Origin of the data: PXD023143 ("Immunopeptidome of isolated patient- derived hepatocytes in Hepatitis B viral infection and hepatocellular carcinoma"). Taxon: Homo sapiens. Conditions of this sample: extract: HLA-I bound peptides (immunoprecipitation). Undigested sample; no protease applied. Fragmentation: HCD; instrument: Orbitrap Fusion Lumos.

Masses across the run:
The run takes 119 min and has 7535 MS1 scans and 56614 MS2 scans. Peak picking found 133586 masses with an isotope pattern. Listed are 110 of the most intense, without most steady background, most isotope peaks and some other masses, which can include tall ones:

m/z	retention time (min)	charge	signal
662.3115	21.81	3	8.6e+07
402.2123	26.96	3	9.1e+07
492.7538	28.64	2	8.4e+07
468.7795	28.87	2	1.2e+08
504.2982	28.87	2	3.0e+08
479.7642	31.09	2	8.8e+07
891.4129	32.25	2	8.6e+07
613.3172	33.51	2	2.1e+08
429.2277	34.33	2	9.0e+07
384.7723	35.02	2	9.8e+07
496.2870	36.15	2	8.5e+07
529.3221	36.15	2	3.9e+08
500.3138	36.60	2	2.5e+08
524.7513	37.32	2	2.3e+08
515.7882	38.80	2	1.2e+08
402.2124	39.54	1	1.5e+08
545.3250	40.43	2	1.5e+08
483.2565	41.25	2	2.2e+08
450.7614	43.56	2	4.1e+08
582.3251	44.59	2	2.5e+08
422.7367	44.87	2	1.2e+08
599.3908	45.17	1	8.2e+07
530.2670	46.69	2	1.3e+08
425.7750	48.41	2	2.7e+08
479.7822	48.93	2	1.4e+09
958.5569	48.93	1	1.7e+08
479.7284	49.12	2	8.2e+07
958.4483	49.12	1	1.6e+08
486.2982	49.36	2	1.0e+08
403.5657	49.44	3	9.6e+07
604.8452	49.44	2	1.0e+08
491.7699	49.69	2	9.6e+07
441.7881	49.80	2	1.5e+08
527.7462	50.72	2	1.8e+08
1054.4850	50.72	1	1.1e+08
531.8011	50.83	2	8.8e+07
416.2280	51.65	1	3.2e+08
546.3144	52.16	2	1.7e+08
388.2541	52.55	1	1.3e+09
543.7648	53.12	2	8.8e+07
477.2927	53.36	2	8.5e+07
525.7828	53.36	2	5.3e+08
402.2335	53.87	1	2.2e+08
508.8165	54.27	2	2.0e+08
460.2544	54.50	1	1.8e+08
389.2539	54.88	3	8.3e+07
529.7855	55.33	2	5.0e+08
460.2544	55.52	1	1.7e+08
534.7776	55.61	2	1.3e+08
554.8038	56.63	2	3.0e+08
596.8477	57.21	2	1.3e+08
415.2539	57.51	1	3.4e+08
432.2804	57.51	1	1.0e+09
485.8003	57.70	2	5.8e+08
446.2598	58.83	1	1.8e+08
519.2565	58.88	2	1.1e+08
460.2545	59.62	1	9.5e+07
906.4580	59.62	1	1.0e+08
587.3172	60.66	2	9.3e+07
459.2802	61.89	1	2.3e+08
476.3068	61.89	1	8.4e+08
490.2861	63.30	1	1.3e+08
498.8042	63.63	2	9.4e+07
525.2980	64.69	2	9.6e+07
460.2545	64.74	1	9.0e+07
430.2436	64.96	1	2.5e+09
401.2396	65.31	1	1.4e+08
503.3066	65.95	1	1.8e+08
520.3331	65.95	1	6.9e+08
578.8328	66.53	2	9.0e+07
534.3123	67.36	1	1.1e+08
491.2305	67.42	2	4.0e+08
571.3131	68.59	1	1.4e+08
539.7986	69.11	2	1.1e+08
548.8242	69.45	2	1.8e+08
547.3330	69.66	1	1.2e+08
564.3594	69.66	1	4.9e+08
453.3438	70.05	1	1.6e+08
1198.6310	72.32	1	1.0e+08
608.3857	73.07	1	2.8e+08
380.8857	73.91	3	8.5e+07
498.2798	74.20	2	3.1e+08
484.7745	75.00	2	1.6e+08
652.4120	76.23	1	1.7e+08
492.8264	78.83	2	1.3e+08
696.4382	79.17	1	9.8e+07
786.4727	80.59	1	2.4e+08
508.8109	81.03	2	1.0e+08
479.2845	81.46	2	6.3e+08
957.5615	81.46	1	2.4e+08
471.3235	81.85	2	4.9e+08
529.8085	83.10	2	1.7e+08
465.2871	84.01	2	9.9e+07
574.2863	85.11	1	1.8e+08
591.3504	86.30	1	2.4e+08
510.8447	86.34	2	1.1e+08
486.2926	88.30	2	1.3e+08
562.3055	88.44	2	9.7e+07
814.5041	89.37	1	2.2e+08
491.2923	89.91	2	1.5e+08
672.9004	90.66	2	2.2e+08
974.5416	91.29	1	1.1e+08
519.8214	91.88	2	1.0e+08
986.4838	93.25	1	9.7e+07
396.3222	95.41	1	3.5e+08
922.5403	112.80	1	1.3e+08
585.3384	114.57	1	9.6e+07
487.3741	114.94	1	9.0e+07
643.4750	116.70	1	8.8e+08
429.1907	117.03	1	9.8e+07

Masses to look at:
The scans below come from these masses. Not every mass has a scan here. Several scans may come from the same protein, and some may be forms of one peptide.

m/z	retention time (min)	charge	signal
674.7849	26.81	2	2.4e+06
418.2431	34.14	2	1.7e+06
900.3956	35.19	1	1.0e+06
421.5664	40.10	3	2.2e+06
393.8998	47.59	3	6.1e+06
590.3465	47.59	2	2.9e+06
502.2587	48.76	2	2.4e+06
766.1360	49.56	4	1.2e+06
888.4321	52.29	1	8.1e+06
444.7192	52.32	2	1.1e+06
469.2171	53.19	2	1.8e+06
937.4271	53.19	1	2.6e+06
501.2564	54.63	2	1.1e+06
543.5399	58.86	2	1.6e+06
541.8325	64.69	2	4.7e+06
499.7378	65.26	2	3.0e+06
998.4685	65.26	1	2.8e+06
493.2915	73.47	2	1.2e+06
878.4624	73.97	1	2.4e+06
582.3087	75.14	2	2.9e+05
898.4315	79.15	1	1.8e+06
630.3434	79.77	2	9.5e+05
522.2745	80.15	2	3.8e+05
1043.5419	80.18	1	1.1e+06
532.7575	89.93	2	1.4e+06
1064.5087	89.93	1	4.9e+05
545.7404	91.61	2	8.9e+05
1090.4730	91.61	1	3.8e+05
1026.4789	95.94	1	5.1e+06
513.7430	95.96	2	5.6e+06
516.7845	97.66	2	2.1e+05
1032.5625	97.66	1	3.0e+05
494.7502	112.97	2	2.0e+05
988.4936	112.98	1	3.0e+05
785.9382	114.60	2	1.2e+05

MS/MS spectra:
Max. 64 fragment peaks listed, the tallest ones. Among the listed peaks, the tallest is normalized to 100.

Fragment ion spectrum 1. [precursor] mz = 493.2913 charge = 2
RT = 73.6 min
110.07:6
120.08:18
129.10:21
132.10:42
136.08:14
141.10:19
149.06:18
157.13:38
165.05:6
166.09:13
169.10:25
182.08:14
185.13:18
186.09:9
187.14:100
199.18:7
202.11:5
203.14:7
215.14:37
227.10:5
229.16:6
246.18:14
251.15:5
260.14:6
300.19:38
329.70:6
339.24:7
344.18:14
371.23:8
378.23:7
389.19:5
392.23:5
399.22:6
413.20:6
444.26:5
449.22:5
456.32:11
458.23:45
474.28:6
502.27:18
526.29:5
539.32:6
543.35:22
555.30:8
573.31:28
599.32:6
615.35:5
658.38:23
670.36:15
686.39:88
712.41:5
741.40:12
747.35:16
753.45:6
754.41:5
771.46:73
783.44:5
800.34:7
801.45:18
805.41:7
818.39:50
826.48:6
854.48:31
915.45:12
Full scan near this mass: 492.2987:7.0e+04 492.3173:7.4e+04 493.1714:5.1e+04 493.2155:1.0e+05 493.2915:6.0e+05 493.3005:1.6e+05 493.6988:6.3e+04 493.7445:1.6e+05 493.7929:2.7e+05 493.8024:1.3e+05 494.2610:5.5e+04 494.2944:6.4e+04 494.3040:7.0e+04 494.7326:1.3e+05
Best candidate: ALMKEIPAL [99%]
Protein: Chloride channel CLIC-like protein 1 (CLCC1, Q96S66)
What each peak is:
y1+ +L 132.10
y2+ +A 203.14
y3+ +P 300.19
y7+ 801.45
b2+ +AL 185.13
b4+ +MK 444.26
b5+ +E 573.31
b6+ +I 686.39
b7+ +P 783.44
b7++ 392.23
b8+ +A 854.48
b5-H2O+ 555.30
a2+ 157.13
a8+ 826.48
internal KEI 371.23
internal MKE 389.19
internal LMKE 502.27
Apparently also in the isolation window: TLLDSPIKV (2+), giving b2+ 215.14, y2+ 246.18, y4+ 456.32, y5+ 543.35, y6+ 658.38, y7+ 771.46

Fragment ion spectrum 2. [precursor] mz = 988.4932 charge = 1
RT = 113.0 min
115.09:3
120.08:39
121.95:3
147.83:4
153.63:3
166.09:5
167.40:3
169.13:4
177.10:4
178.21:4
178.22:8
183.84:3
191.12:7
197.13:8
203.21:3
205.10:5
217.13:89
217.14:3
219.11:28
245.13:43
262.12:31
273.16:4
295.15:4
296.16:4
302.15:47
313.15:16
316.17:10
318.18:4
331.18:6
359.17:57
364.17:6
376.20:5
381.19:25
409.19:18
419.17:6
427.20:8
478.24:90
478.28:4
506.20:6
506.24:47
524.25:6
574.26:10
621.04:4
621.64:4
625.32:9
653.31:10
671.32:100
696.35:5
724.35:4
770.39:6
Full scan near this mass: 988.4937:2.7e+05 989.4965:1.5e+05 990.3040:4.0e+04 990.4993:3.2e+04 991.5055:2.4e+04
Best candidate: FAVPFGGFF [99%]
Protein: Macrophage-expressed gene 1 protein (MPEG1, Q2M385)
What each peak is:
y1+ +F 166.09
y2+ +F 313.15
y4+ +GG 427.20
y5+ +F 574.26
y6+ +P 671.32
y7+ +V 770.39
b2+ +FA 219.11
b3+ +V 318.18
y2-H2O+ 295.15
y4-H2O+ 409.19
a2+ 191.12
internal FGG 262.12
internal PFG 302.15
internal PFGG 359.17
internal PFGGF 506.24
Imm-F 120.08

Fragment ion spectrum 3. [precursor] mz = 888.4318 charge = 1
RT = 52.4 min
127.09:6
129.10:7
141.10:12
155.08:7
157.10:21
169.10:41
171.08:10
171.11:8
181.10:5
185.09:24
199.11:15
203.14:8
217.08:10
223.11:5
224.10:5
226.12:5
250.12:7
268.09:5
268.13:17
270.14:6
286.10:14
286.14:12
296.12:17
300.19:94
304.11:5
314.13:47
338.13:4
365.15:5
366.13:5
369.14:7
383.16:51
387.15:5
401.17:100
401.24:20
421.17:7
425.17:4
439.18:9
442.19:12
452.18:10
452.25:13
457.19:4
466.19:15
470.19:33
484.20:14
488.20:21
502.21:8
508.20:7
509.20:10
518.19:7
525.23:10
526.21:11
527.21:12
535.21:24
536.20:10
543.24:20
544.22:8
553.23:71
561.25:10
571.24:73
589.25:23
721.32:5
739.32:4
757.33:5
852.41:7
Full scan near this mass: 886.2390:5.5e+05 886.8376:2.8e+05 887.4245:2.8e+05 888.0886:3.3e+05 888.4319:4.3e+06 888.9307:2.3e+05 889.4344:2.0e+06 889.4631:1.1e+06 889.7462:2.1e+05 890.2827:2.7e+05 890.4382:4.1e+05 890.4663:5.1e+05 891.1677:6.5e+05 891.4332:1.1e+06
Best candidate: SPTDSTPAL [99%]
Protein: Regulator of cell cycle RGCC (RGCC, Q9H4X1)
What each peak is:
y2+ +AL 203.14
y3+ +P 300.19
y4+ +T 401.24
b2+ +SP 185.09
b3+ +T 286.14
b4+ +D 401.17
b5+ +S 488.20
b6+ +T 589.25
b8+ +PA 757.33
b4-H2O+ 383.16
b5-H2O+ 470.19
b6-H2O+ 571.24
b8-H2O+ 739.32
a2+ 157.10
a6+ 561.25
internal PA-CO 141.10
internal PA 169.10
internal PT-CO 171.11
internal PT-H2O 181.10
internal PT 199.11
internal TD 217.08
internal TPA 270.14
internal TDS-H2O 286.10
internal PTD-H2O 296.12
internal TDS 304.11
internal PTD 314.13
internal PTDST 502.21

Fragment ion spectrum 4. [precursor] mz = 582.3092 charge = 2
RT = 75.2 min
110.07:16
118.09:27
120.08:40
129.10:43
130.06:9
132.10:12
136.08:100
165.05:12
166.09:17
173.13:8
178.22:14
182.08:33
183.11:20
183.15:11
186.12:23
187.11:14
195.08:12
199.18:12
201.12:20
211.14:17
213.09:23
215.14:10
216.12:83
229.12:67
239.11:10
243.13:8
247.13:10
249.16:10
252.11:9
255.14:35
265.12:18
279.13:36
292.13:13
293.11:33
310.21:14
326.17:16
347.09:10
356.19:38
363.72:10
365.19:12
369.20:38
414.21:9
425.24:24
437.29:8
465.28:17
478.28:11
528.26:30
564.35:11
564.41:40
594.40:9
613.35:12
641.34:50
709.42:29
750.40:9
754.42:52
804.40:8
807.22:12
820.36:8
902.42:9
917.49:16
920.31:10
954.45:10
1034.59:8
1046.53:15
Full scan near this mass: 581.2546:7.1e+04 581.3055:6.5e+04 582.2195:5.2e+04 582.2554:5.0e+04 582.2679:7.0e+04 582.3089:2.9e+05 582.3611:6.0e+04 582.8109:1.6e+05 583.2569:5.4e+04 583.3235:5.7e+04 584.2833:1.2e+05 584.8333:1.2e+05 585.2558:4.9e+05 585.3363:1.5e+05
Best candidate: YIHNILYEV [99%]
Protein: DENN domain-containing protein 5B (DENND5B, Q6ZUT9)
What each peak is:
y1+ +V 118.09
y2+ +E 247.13
y6+ 750.40
b3+ +YIH 414.21
b4+ +N 528.26
b5+ +I 641.34
b6+ +L 754.42
b7+ +Y 917.49
b8+ +E 1046.53
y2-H2O+ 229.12
b6-NH3++ 369.20
a2+ 249.16
a5+ 613.35
internal IHN 365.19
internal IHNI 478.28
Imm-H 110.07
Imm-Y 136.08

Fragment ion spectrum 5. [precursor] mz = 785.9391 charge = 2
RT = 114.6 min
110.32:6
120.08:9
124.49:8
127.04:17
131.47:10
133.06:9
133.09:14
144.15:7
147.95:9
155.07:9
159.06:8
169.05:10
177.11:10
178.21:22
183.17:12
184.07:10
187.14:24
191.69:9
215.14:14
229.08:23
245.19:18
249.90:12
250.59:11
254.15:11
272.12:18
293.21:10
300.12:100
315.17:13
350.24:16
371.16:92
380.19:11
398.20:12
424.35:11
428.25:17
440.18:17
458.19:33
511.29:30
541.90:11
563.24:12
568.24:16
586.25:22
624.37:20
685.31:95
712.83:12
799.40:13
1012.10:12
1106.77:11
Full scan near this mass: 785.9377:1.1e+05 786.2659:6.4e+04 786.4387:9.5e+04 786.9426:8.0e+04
Best candidate: [+42.0106]-ADAASQVLLGSGLTIL [90%]
Protein: Mitochondrial carrier homolog 2 (MTCH2, Q9Y6C9)
What each peak is:
y2+ +IL 245.19
b2+ +[+42.0106]-AD 229.08
b3+ +A 300.12
b4+ +A 371.16
b5+ +S 458.19
b6+ +Q 586.25
b7+ +V 685.31
b5-H2O+ 440.18
b6-H2O+ 568.24
a3+ 272.12
internal LT-CO 187.14
internal LT 215.14
internal SQV 315.17
internal SQVL 428.25

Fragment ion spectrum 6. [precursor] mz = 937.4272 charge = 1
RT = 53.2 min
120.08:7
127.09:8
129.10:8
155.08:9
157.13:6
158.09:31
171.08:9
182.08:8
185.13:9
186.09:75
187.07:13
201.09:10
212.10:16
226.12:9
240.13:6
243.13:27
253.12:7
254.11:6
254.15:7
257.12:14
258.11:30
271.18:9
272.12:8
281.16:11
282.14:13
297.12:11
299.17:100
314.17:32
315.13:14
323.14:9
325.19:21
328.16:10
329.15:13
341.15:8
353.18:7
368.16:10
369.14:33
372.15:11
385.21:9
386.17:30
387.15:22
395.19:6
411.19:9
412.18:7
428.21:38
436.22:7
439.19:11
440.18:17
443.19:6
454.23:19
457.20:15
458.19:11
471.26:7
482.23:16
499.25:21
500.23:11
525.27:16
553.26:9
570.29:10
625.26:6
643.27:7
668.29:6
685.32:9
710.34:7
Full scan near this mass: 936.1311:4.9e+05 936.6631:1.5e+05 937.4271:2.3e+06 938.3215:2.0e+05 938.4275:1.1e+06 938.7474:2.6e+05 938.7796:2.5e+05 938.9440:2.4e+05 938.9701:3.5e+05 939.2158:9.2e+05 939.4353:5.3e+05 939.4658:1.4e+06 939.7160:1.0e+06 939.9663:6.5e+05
Best candidate: NAIEAADAY [95%]
Protein: Stabilin-2 (STAB2, Q8WWQ8)
What each peak is:
y1+ +Y 182.08
y2+ +A 253.12
b2+ +NA 186.09
b3+ +I 299.17
b4+ +E 428.21
b5+ +A 499.25
b6+ +A 570.29
b7+ +D 685.32
b4-NH3+ 411.19
b5-NH3+ 482.23
b6-NH3+ 553.26
b7-NH3+ 668.29
a2+ 158.09
a3+ 271.18
a5+ 471.26
internal EAA-H2O 254.11
internal AAD 258.11
internal EAA 272.12
internal AIE 314.17
internal AADA 329.15
internal AIEA 385.21
internal EAAD 387.15

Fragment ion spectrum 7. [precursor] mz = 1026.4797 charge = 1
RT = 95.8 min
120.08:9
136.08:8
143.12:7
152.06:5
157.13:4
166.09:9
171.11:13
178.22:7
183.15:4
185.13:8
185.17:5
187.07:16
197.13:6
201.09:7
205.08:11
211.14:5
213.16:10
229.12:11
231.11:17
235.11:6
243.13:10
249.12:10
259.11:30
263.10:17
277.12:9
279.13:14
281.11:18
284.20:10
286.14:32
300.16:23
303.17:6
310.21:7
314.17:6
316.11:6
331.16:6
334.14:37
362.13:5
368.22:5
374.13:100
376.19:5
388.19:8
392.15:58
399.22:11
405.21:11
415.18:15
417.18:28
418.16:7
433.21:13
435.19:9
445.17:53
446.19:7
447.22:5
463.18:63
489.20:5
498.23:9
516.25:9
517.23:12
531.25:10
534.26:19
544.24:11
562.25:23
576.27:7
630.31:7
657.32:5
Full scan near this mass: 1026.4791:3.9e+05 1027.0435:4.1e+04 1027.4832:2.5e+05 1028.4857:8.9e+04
Best candidate: EFDAVLADF [99%]
Protein: Regulator of cell cycle RGCC (RGCC, Q9H4X1)
What each peak is:
y1+ +F 166.09
y2+ +D 281.11
b2+ +EF 277.12
b3+ +D 392.15
b4+ +A 463.18
b5+ +V 562.25
y2-H2O+ 263.10
y3-H2O+ 334.14
y4-H2O+ 447.22
b4-H2O+ 445.17
b5-H2O+ 544.24
b6-H2O+ 657.32
a2+ 249.12
a4+ 435.19
a5+ 534.26
internal AVL 284.20
internal DAV 286.14
internal LAD 300.16
internal DAVL 399.22
internal FDAV 433.21
Imm-F 120.08

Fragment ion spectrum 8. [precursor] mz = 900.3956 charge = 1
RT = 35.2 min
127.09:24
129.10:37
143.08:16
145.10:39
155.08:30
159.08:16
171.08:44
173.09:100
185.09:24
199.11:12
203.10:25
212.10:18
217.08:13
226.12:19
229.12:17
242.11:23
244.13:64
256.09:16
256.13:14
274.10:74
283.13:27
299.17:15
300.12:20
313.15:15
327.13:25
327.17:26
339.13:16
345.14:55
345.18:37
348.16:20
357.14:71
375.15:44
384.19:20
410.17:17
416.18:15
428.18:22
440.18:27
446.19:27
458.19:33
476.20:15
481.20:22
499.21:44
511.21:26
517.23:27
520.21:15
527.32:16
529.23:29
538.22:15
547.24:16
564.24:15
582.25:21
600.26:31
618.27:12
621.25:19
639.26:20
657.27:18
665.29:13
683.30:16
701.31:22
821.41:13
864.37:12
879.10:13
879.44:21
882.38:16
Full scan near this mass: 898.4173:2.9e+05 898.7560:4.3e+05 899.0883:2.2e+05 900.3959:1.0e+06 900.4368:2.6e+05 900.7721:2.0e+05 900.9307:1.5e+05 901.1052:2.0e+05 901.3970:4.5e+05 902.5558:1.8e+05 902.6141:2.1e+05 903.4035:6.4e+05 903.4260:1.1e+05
Best candidate: TAATGDTTY [99%]
Protein: Macrophage-expressed gene 1 protein (MPEG1, Q2M385)
What each peak is:
y2+ +TY 283.13
y6+ 657.27
b2+ +TA 173.09
b3+ +A 244.13
b4+ +T 345.18
b6+ +GD 517.23
b7+ +T 618.27
y6-H2O+ 639.26
b4-H2O+ 327.17
b5-H2O+ 384.19
b6-H2O+ 499.21
b7-H2O+ 600.26
b8-H2O+ 701.31
a2+ 145.10
p-H2O+ 882.38
internal TGD-H2O 256.09
internal TGD 274.10
internal ATGD 345.14
internal TGDT 375.15

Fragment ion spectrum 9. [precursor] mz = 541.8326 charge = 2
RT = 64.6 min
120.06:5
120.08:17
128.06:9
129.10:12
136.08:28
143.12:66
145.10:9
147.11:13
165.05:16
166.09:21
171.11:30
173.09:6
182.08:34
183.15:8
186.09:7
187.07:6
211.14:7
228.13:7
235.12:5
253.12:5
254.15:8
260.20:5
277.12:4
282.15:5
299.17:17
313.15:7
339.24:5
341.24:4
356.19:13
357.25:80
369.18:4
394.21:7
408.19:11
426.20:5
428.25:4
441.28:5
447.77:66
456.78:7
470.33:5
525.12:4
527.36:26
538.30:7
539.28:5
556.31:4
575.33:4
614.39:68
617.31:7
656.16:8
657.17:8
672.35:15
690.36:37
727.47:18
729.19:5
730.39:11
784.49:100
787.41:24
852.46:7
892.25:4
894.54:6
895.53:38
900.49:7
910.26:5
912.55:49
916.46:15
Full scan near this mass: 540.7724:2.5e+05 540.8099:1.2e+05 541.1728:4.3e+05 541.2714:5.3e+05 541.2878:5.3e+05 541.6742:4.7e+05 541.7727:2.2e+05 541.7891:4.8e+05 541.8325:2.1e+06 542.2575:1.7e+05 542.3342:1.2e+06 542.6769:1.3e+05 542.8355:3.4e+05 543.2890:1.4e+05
Best candidate: AVQGISGLPLK [99%]
Protein: Pre-rRNA-processing protein TSR1 homolog (TSR1, Q2NL82)
What each peak is:
y1+ +K 147.11
y2+ +L 260.20
y3+ +P 357.25
y4+ +L 470.33
y5+ +G 527.36
y6+ +S 614.39
y7+ +I 727.47
y8+ +G 784.49
y9+ +Q 912.55
y9++ 456.78
b2+ +AV 171.11
b3+ +Q 299.17
b4+ +G 356.19
b6+ +IS 556.31
y1-H2O+ 129.10
y3-H2O+ 339.24
y9-H2O+ 894.54
y9-NH3+ 895.53
y9-H2O++ 447.77
b3-NH3+ 282.15
b6-H2O+ 538.30
b6-NH3+ 539.28
a2+ 143.12
internal LP-CO 183.15
internal QG 186.09
internal LP 211.14
internal VQ 228.13

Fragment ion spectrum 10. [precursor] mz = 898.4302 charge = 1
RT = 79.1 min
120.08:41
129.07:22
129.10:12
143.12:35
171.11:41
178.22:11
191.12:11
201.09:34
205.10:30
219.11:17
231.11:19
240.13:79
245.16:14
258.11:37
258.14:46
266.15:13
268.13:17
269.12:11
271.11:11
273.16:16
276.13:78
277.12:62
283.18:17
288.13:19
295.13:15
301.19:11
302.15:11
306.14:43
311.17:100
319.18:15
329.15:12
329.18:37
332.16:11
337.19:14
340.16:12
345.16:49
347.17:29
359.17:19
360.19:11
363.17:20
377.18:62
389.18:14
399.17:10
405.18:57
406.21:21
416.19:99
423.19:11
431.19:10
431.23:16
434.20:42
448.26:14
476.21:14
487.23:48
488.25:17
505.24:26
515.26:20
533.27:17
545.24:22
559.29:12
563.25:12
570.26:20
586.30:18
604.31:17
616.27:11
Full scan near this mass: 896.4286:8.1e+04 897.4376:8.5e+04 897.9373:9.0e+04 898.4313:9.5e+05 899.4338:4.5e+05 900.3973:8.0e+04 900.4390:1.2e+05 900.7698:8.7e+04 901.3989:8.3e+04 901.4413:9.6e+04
Best candidate: AVSAFGAEF [99%]
Protein: Selenoprotein F (SELENOF, O60613)
What each peak is:
y2+ +EF 295.13
y4+ +GA 423.19
y5+ +F 570.26
b2+ +AV 171.11
b3+ +S 258.14
b4+ +A 329.18
b6+ +FG 533.27
b7+ +A 604.31
y2-H2O+ 277.12
y4-H2O+ 405.18
b4-H2O+ 311.17
b6-H2O+ 515.26
b7-H2O+ 586.30
a2+ 143.12
a4+ 301.19
internal GAE 258.11
internal AFG 276.13
internal SAF-H2O 288.13
internal SAF 306.14
internal AFGA 347.17
internal SAFG 363.17
Imm-F 120.08

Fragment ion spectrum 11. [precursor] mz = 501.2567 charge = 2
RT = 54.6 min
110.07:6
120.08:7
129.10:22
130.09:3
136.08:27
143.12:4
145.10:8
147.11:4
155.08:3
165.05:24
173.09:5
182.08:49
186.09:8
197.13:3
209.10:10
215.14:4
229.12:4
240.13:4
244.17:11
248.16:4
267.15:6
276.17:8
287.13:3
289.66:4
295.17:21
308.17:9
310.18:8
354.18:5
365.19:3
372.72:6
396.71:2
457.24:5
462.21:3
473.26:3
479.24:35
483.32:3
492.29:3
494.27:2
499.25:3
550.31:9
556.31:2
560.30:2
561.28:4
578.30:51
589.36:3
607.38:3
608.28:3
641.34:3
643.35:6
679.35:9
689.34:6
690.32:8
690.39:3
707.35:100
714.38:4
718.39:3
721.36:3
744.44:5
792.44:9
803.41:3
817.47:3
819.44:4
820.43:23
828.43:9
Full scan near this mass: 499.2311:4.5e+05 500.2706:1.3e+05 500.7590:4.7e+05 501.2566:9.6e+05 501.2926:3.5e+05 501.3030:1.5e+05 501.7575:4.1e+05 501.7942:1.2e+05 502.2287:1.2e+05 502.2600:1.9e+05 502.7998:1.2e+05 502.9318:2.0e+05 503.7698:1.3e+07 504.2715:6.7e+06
Best candidate: HAVGNVELY [99%]
Protein: Kynureninase (KYNU, Q16719)
What each peak is:
y1+ +Y 182.08
y2+ +L 295.17
b2+ +HA 209.10
b3+ +V 308.17
b4+ +G 365.19
b5+ +N 479.24
b6+ +V 578.30
b6++ 289.66
b7+ +E 707.35
b7++ 354.18
b8+ +L 820.43
b5-NH3+ 462.21
b6-H2O+ 560.30
b6-NH3+ 561.28
b7-H2O+ 689.34
b7-NH3+ 690.32
b8-NH3+ 803.41
a6+ 550.31
a7+ 679.35
a8+ 792.44
internal VE 229.12
Imm-H 110.07
Imm-Y 136.08

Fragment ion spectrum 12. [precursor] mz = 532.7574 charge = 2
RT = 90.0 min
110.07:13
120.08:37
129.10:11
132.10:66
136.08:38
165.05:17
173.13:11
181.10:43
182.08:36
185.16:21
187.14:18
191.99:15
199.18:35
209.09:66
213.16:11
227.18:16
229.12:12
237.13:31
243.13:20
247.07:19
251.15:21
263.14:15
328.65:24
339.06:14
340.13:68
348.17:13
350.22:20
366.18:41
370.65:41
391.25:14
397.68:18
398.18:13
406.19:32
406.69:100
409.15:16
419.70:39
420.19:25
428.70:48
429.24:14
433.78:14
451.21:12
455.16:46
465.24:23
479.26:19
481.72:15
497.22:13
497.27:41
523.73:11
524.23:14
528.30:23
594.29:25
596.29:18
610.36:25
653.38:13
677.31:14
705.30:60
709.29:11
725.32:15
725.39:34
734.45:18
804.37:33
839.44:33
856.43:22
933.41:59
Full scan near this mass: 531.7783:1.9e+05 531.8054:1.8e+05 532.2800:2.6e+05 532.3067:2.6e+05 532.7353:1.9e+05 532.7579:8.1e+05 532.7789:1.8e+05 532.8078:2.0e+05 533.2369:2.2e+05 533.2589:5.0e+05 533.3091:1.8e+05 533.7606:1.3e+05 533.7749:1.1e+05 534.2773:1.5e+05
Best candidate: [-17.0265]-QPMDIHVEL [99%]
Protein: Intermembrane lipid transfer protein VPS13C (VPS13C, Q709C8)
What each peak is:
y1+ +L 132.10
y4+ +HVE 497.27
y5+ +I 610.36
y6+ +D 725.39
y7+ +M 856.43
b2+ +[-17.0265]-QP 209.09
b3+ +M 340.13
b4+ +D 455.16
b6+ +IH 705.30
b7+ +V 804.37
b8+ +E 933.41
y2-H2O+ 243.13
y4-H2O+ 479.26
a2+ 181.10
a6+ 677.31
internal IHV 350.22
internal DIH 366.18
internal DIHV 465.24
internal MDIH 497.22
Imm-H 110.07

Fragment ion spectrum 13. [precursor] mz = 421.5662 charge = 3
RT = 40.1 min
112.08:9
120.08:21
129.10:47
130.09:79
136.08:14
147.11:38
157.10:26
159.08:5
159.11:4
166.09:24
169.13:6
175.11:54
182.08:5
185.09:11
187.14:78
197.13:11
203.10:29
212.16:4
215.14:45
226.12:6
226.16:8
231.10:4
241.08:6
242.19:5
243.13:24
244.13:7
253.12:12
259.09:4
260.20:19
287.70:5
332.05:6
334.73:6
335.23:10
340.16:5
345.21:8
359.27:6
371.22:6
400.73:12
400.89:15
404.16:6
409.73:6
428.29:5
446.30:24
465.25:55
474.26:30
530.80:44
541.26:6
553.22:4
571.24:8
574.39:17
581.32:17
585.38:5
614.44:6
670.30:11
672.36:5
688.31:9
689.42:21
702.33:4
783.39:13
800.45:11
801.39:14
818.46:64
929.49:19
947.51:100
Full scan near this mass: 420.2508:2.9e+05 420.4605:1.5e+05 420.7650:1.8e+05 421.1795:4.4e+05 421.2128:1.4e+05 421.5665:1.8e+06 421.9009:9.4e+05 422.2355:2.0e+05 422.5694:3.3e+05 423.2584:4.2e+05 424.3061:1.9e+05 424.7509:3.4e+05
Best candidate: TTIEEDKSVLK [99%]
Protein: Actin-histidine N-methyltransferase (SETD3, Q86TU7)
What each peak is:
y1+ +K 147.11
y2+ +L 260.20
y3+ +V 359.27
y4+ +S 446.30
y5+ +K 574.39
y5++ 287.70
y6+ +D 689.42
y6++ 345.21
y7+ +E 818.46
y7++ 409.73
y8+ +E 947.51
y8++ 474.26
y9++ +I 530.80
y10++ +T 581.32
b2+ +TT 203.10
y1-H2O+ 129.10
y1-NH3+ 130.09
y2-H2O+ 242.19
y4-H2O+ 428.29
y4-NH3++ 215.14
y7-H2O+ 800.45
y7-H2O++ 400.73
y8-H2O+ 929.49
y8-H2O++ 465.25
b2-H2O+ 185.09
a2+ 175.11
internal EE-CO 231.10
internal EE-H2O 241.08
internal IE 243.13
internal DK 244.13
internal EE 259.09

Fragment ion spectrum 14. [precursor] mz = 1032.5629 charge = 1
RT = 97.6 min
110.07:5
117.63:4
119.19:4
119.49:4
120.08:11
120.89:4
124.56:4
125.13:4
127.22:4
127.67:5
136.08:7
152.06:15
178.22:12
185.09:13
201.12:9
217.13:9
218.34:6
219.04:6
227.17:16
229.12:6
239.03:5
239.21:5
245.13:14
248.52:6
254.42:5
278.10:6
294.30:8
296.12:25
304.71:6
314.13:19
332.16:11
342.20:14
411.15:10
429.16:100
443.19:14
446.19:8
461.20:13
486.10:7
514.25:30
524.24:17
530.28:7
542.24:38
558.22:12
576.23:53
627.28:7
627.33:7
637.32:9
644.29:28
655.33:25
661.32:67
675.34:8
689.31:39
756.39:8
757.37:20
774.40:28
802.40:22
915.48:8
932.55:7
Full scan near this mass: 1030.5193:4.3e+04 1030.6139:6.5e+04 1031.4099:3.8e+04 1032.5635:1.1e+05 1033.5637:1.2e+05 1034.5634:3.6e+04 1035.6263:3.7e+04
Best candidate: FPSEDILLV [99%]
Protein: Pyridine nucleotide-disulfide oxidoreductase domain-containing protein 1 (PYROXD1, Q8WU10)
What each peak is:
b2+ +FP 245.13
b3+ +S 332.16
b4+ +E 461.20
b5+ +D 576.23
b6+ +I 689.31
b7+ +L 802.40
b8+ +L 915.48
b4-H2O+ 443.19
b5-H2O+ 558.22
a2+ 217.13
a6+ 661.32
a7+ 774.40
internal PSE-H2O 296.12
internal PSE 314.13
internal DIL 342.20
internal PSED 429.16
internal PSEDI 542.24
internal PSEDIL 655.33
Imm-F 120.08

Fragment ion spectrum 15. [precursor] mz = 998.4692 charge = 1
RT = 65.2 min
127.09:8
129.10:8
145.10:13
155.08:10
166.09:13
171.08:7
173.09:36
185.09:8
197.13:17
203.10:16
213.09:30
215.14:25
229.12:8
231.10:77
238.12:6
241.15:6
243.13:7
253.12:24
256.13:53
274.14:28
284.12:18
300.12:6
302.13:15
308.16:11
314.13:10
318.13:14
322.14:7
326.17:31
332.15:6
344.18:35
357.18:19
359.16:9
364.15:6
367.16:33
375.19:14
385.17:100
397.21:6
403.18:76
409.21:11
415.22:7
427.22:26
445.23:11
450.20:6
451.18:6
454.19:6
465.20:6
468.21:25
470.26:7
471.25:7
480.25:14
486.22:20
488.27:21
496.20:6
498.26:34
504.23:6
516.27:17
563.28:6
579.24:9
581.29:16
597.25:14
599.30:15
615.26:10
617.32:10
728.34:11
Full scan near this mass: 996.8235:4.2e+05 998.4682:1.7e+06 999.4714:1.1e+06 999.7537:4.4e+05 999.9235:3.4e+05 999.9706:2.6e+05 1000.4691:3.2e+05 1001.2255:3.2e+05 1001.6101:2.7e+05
Best candidate: TATEITESF [99%]
Protein: Intermembrane lipid transfer protein VPS13C (VPS13C, Q709C8)
What each peak is:
y1+ +F 166.09
y2+ +S 253.12
b2+ +TA 173.09
b3+ +T 274.14
b4+ +E 403.18
b5+ +I 516.27
b6+ +T 617.32
y3-H2O+ 364.15
y4-H2O+ 465.20
b4-H2O+ 385.17
b5-H2O+ 498.26
b6-H2O+ 599.30
b7-H2O+ 728.34
a2+ 145.10
a4+ 375.19
a5+ 488.27
internal ATE-H2O 284.12
internal TES-H2O 300.12
internal ATE 302.13
internal TES 318.13
internal TEI-H2O 326.17
internal TEI 344.18
internal ATEI 415.22
internal TEIT 445.23

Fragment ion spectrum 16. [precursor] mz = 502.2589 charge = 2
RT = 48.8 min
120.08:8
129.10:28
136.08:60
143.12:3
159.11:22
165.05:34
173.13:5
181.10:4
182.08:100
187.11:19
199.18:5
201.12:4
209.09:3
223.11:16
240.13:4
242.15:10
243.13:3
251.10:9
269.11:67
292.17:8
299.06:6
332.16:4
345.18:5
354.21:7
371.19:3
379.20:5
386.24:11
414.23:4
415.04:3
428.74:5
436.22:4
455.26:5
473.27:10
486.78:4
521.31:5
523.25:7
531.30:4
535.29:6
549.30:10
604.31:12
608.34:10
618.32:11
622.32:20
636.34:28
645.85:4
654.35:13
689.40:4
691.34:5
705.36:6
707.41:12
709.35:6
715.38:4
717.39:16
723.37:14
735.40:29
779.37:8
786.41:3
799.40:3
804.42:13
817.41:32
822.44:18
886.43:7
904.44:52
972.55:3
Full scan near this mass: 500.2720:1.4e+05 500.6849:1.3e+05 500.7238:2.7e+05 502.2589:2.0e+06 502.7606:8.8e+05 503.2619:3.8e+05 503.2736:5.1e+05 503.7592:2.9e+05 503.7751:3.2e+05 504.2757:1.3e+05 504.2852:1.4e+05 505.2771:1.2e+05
Best candidate: VSYKGSISY [99%]
Protein: Sterile alpha motif domain-containing protein 1 (SAMD1, Q6SPF0)
What each peak is:
y1+ +Y 182.08
y2+ +S 269.11
y6+ 654.35
y7+ +Y 817.41
y8+ +S 904.44
b2+ +VS 187.11
b5+ +YKG 535.29
b6+ +S 622.32
b7+ +I 735.40
b8+ +S 822.44
y2-H2O+ 251.10
y6-H2O+ 636.34
y7-H2O+ 799.40
y8-H2O+ 886.43
b3-H2O+ 332.16
b6-H2O+ 604.31
b7-H2O+ 717.39
b8-H2O+ 804.42
a2+ 159.11
a7+ 707.41
internal SI-CO 173.13
internal SI 201.12
internal YK 292.17
internal GSIS 345.18
internal SYK 379.20
internal KGSI 386.24
internal SYKG 436.22
Imm-Y 136.08

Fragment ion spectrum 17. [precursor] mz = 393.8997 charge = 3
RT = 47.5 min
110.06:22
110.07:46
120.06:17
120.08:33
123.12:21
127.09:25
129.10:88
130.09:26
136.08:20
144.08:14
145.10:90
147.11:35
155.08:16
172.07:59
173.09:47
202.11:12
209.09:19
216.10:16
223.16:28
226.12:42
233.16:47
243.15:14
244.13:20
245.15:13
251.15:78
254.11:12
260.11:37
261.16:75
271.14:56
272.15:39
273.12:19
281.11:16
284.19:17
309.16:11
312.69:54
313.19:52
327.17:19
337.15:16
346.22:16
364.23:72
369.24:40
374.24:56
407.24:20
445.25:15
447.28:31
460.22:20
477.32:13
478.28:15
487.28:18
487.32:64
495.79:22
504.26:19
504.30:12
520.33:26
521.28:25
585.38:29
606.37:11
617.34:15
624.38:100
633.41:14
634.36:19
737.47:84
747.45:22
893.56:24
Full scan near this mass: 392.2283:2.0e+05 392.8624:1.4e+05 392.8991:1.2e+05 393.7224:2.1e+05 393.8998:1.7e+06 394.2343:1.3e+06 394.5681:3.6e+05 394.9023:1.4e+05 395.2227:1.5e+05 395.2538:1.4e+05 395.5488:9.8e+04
Best candidate: ATNGVIHIINK [99%]
Protein: Stabilin-2 (STAB2, Q8WWQ8)
What each peak is:
y1+ +K 147.11
y2+ +N 261.16
y3+ +I 374.24
y4+ +I 487.32
y5+ +H 624.38
y5++ 312.69
y6+ +I 737.47
y6++ 369.24
y8+ +GV 893.56
y8++ 447.28
y9++ +N 504.30
b2+ +AT 173.09
y1-H2O+ 129.10
y1-NH3+ 130.09
y2-H2O+ 243.15
y2-NH3+ 244.13
y9-NH3++ 495.79
b2-H2O+ 155.08
a2+ 145.10
internal NG-CO 144.08
internal NG 172.07
internal TN 216.10
internal IH-CO 223.16
internal IH 251.15
internal NGV 271.14
internal TNG 273.12
internal IHI 364.23
internal GVIH 407.24
internal IHII 477.32
internal HIIN 478.28
Imm-H 110.07

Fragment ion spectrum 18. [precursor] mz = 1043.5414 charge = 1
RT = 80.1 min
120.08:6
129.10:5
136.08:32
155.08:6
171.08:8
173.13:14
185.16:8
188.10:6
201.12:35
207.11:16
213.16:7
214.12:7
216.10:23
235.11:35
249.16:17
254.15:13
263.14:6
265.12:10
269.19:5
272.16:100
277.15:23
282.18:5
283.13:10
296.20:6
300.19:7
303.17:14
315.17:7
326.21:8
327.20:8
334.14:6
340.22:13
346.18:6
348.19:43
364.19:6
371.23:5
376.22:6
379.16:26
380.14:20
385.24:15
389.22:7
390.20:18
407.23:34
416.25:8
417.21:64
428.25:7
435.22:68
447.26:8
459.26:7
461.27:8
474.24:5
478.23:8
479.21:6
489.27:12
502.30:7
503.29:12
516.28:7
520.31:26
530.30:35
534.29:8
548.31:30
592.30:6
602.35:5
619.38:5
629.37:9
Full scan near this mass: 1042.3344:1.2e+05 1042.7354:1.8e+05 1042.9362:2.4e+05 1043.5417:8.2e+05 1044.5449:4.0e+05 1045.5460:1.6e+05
Best candidate: SLAYLVNTY [99%]
Protein: Mitochondrial carrier homolog 2 (MTCH2, Q9Y6C9)
What each peak is:
y2+ +TY 283.13
b2+ +SL 201.12
b3+ +A 272.16
b4+ +Y 435.22
b5+ +L 548.31
y2-H2O+ 265.12
y3-H2O+ 379.16
y4-H2O+ 478.23
y4-NH3+ 479.21
y5-NH3+ 592.30
b4-H2O+ 417.21
b5-H2O+ 530.30
b6-H2O+ 629.37
a2+ 173.13
a4+ 407.23
a5+ 520.31
internal LV-CO 185.16
internal NT-CO 188.10
internal AY-CO 207.11
internal LV 213.16
internal VN 214.12
internal NT 216.10
internal AY 235.11
internal YL-CO 249.16
internal YL 277.15
internal VNT 315.17
internal LVN 327.20
internal LAY 348.19
internal YLV 376.22
internal LVNT 428.25
internal AYLV 447.26
internal LAYL 461.27
Imm-Y 136.08

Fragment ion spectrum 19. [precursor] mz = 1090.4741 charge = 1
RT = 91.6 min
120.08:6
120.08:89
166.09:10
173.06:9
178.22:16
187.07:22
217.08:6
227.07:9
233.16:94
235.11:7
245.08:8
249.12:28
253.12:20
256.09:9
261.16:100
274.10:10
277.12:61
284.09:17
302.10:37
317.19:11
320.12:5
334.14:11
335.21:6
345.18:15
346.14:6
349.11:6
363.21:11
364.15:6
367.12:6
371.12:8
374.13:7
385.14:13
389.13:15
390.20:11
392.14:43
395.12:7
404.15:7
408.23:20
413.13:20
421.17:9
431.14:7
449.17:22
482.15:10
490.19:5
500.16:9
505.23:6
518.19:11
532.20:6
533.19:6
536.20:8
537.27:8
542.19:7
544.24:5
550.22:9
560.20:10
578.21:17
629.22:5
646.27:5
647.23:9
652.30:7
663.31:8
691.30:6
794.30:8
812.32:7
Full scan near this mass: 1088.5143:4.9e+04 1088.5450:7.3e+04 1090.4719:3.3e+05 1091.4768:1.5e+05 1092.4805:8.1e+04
Best candidate: FLFEDGESF [99%]
Protein: TBC domain-containing protein kinase-like protein (TBCK, Q8TEA7)
What each peak is:
y1+ +F 166.09
y2+ +S 253.12
b2+ +FL 261.16
b3+ +F 408.23
b4+ +E 537.27
b5+ +D 652.30
y2-H2O+ 235.11
y3-H2O+ 364.15
y4-H2O+ 421.17
y5-H2O+ 536.20
y7-H2O+ 812.32
b6-H2O+ 691.30
a2+ 233.16
internal GES-H2O 256.09
internal GES 274.10
internal EDG-H2O 284.09
internal EDG 302.10
internal FED-H2O 374.13
internal DGES 389.13
internal LFE 390.20
internal FED 392.14
internal EDGE 431.14
internal FEDG 449.17
internal LFED 505.23
Imm-F 120.08

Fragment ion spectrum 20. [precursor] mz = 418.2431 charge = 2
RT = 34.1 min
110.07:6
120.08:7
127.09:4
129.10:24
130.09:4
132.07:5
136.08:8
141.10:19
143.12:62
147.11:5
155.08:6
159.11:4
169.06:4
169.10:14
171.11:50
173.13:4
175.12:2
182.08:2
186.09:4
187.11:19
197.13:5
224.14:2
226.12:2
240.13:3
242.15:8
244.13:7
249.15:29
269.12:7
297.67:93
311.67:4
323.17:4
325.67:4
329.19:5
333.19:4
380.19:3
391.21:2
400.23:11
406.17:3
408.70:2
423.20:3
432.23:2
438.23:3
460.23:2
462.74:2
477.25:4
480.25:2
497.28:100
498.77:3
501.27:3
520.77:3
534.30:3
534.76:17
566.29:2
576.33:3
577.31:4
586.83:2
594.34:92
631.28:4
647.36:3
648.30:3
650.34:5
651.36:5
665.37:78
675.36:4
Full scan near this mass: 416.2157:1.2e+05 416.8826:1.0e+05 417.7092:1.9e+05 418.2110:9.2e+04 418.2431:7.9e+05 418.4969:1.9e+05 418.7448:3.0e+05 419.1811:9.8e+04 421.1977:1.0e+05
Best candidate: AVAPPAGPR [95%]
Protein: Sterile alpha motif domain-containing protein 1 (SAMD1, Q6SPF0)
What each peak is:
y1+ +R 175.12
y3+ +GP 329.19
y4+ +A 400.23
y5+ +P 497.28
y5++ 249.15
y6+ +P 594.34
y6++ 297.67
y7+ +A 665.37
y7++ 333.19
b2+ +AV 171.11
b3+ +A 242.15
y5-NH3+ 480.25
y6-NH3+ 577.31
b3-H2O+ 224.14
a2+ 143.12
internal GP-CO 127.09
internal AP-CO 141.10
internal GP 155.08
internal AP 169.10
internal PAG 226.12
internal PPAG 323.17

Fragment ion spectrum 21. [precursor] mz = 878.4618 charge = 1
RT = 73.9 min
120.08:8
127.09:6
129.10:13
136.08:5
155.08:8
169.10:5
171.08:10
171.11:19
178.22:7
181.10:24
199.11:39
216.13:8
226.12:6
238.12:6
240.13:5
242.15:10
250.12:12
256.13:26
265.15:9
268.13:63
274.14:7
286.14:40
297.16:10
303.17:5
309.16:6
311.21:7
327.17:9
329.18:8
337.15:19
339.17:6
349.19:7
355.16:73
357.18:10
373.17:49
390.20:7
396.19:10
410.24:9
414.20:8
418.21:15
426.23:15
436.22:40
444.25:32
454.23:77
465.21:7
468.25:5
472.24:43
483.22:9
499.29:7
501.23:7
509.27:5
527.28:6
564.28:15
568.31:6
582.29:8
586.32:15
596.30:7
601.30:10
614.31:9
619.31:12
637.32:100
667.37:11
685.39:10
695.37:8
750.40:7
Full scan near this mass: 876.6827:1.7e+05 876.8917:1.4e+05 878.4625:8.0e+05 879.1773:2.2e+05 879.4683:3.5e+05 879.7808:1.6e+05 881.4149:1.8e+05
Best candidate: AGIPTSSVF [98%]
Protein: Actin-histidine N-methyltransferase (SETD3, Q86TU7)
What each peak is:
y2+ +VF 265.15
y6+ 637.32
y7+ +I 750.40
b3+ +AGI 242.15
b6+ +PTS 527.28
b7+ +S 614.31
y6-H2O+ 619.31
b6-H2O+ 509.27
b7-H2O+ 596.30
b8-H2O+ 695.37
a6+ 499.29
a7+ 586.32
Imm-F 120.08

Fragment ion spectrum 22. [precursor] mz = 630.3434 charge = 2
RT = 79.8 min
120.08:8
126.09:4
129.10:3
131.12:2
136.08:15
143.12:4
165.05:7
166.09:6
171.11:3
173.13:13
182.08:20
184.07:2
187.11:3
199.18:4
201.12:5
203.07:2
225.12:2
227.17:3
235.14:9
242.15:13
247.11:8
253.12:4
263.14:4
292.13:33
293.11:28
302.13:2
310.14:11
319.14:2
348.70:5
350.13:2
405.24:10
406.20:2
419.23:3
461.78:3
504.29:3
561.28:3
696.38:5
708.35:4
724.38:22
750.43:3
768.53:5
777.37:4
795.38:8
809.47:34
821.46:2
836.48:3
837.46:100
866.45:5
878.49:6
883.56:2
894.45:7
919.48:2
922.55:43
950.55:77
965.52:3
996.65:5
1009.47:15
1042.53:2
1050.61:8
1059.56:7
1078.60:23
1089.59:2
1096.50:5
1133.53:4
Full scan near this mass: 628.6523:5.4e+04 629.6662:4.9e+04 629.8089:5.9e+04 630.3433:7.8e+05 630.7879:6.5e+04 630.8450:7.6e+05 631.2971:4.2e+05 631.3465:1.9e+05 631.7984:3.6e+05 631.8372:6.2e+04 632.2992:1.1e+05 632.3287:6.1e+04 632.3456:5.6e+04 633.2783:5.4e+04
Best candidate: SIFRGYIIQY [99%]
Protein: Stabilin-2 (STAB2, Q8WWQ8)
What each peak is:
y1+ +Y 182.08
y2+ +Q 310.14
y8+ 1059.56
b2+ +SI 201.12
b4+ +FR 504.29
b6+ +GY 724.38
b7+ +I 837.46
b7++ 419.23
b8+ +I 950.55
b9+ +Q 1078.60
y2-H2O+ 292.13
y2-NH3+ 293.11
y3-NH3+ 406.20
y8-NH3+ 1042.53
a2+ 173.13
a6+ 696.38
a7+ 809.47
a8+ 922.55
a9+ 1050.61
internal II-CO 199.18
internal II 227.17
internal IQ 242.15
Imm-F 120.08
Imm-Y 136.08
Apparently also in the isolation window: RQFEFSVDSF (2+), giving y1+ 166.09, y2+ 253.12, b4+ 561.28, b5+ 708.35, b6+ 795.38, b7+ 894.45, b8+ 1009.47, b9+ 1096.50

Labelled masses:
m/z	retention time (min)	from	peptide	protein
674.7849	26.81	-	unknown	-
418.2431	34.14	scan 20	AVAPPAGPR	SAMD1
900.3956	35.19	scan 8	TAATGDTTY	MPEG1
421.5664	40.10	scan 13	TTIEEDKSVLK	SETD3
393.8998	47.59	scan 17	ATNGVIHIINK	STAB2
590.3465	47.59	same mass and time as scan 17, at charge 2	ATNGVIHIINK	STAB2
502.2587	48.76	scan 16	VSYKGSISY	SAMD1
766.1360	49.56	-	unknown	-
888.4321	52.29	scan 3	SPTDSTPAL	RGCC
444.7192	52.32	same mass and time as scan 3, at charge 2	SPTDSTPAL	RGCC
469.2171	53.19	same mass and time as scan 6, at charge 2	NAIEAADAY	STAB2
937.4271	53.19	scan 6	NAIEAADAY	STAB2
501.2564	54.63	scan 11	HAVGNVELY	KYNU
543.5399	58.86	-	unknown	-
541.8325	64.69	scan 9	AVQGISGLPLK	TSR1
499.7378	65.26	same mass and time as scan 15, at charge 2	TATEITESF	VPS13C
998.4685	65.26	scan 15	TATEITESF	VPS13C
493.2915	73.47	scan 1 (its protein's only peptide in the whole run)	ALMKEIPAL	CLCC1 (rests on one peptide)
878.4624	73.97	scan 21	AGIPTSSVF	SETD3
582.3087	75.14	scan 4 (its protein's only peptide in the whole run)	YIHNILYEV	DENND5B (rests on one peptide)
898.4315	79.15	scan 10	AVSAFGAEF	SELENOF
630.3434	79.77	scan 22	SIFRGYIIQY	STAB2
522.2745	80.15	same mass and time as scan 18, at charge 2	SLAYLVNTY	MTCH2
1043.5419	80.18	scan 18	SLAYLVNTY	MTCH2
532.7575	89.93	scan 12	[-17.0265]-QPMDIHVEL	VPS13C
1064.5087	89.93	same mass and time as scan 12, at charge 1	[-17.0265]-QPMDIHVEL	VPS13C
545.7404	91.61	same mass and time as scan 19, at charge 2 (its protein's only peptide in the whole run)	FLFEDGESF	TBCK (rests on one peptide)
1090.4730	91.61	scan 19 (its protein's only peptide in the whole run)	FLFEDGESF	TBCK (rests on one peptide)
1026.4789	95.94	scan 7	EFDAVLADF	RGCC
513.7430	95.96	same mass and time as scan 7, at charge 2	EFDAVLADF	RGCC
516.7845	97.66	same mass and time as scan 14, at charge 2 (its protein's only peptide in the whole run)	FPSEDILLV	PYROXD1 (rests on one peptide)
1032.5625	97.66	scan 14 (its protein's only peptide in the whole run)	FPSEDILLV	PYROXD1 (rests on one peptide)
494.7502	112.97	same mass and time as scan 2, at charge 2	FAVPFGGFF	MPEG1
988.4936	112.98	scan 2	FAVPFGGFF	MPEG1
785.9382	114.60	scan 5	[+42.0106]-ADAASQVLLGSGLTIL	MTCH2

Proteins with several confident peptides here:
- Scans 2 and 8: 2 peptides of Macrophage-expressed gene 1 protein (MPEG1, Q2M385). These scans cover residues 524-532 and 700-708 of its 716 residues.
- Scans 3 and 7: 2 peptides of Regulator of cell cycle RGCC (RGCC, Q9H4X1). These scans cover residues 34-42 and 97-105 of its 137 residues.
- Scans 5 and 18: 2 peptides of Mitochondrial carrier homolog 2 (MTCH2, Q9Y6C9). These scans cover residues 2-17 and 198-206 of its 303 residues.
- Scans 6, 17 and 22: 3 peptides of Stabilin-2 (STAB2, Q8WWQ8). These scans cover residues 1115-1125, 1151-1160 and 1164-1172 of its 2551 residues.
- Scans 12 and 15: 2 peptides of Intermembrane lipid transfer protein VPS13C (VPS13C, Q709C8). These scans cover residues 782-790 and 2256-2264 of its 3753 residues.
- Scans 13 and 21: 2 peptides of Actin-histidine N-methyltransferase (SETD3, Q86TU7). These scans cover residues 360-368 and 443-453 of its 594 residues.
- Scans 16 and 20: 2 peptides of Sterile alpha motif domain-containing protein 1 (SAMD1, Q6SPF0). These scans cover residues 85-93 and 189-197 of its 538 residues.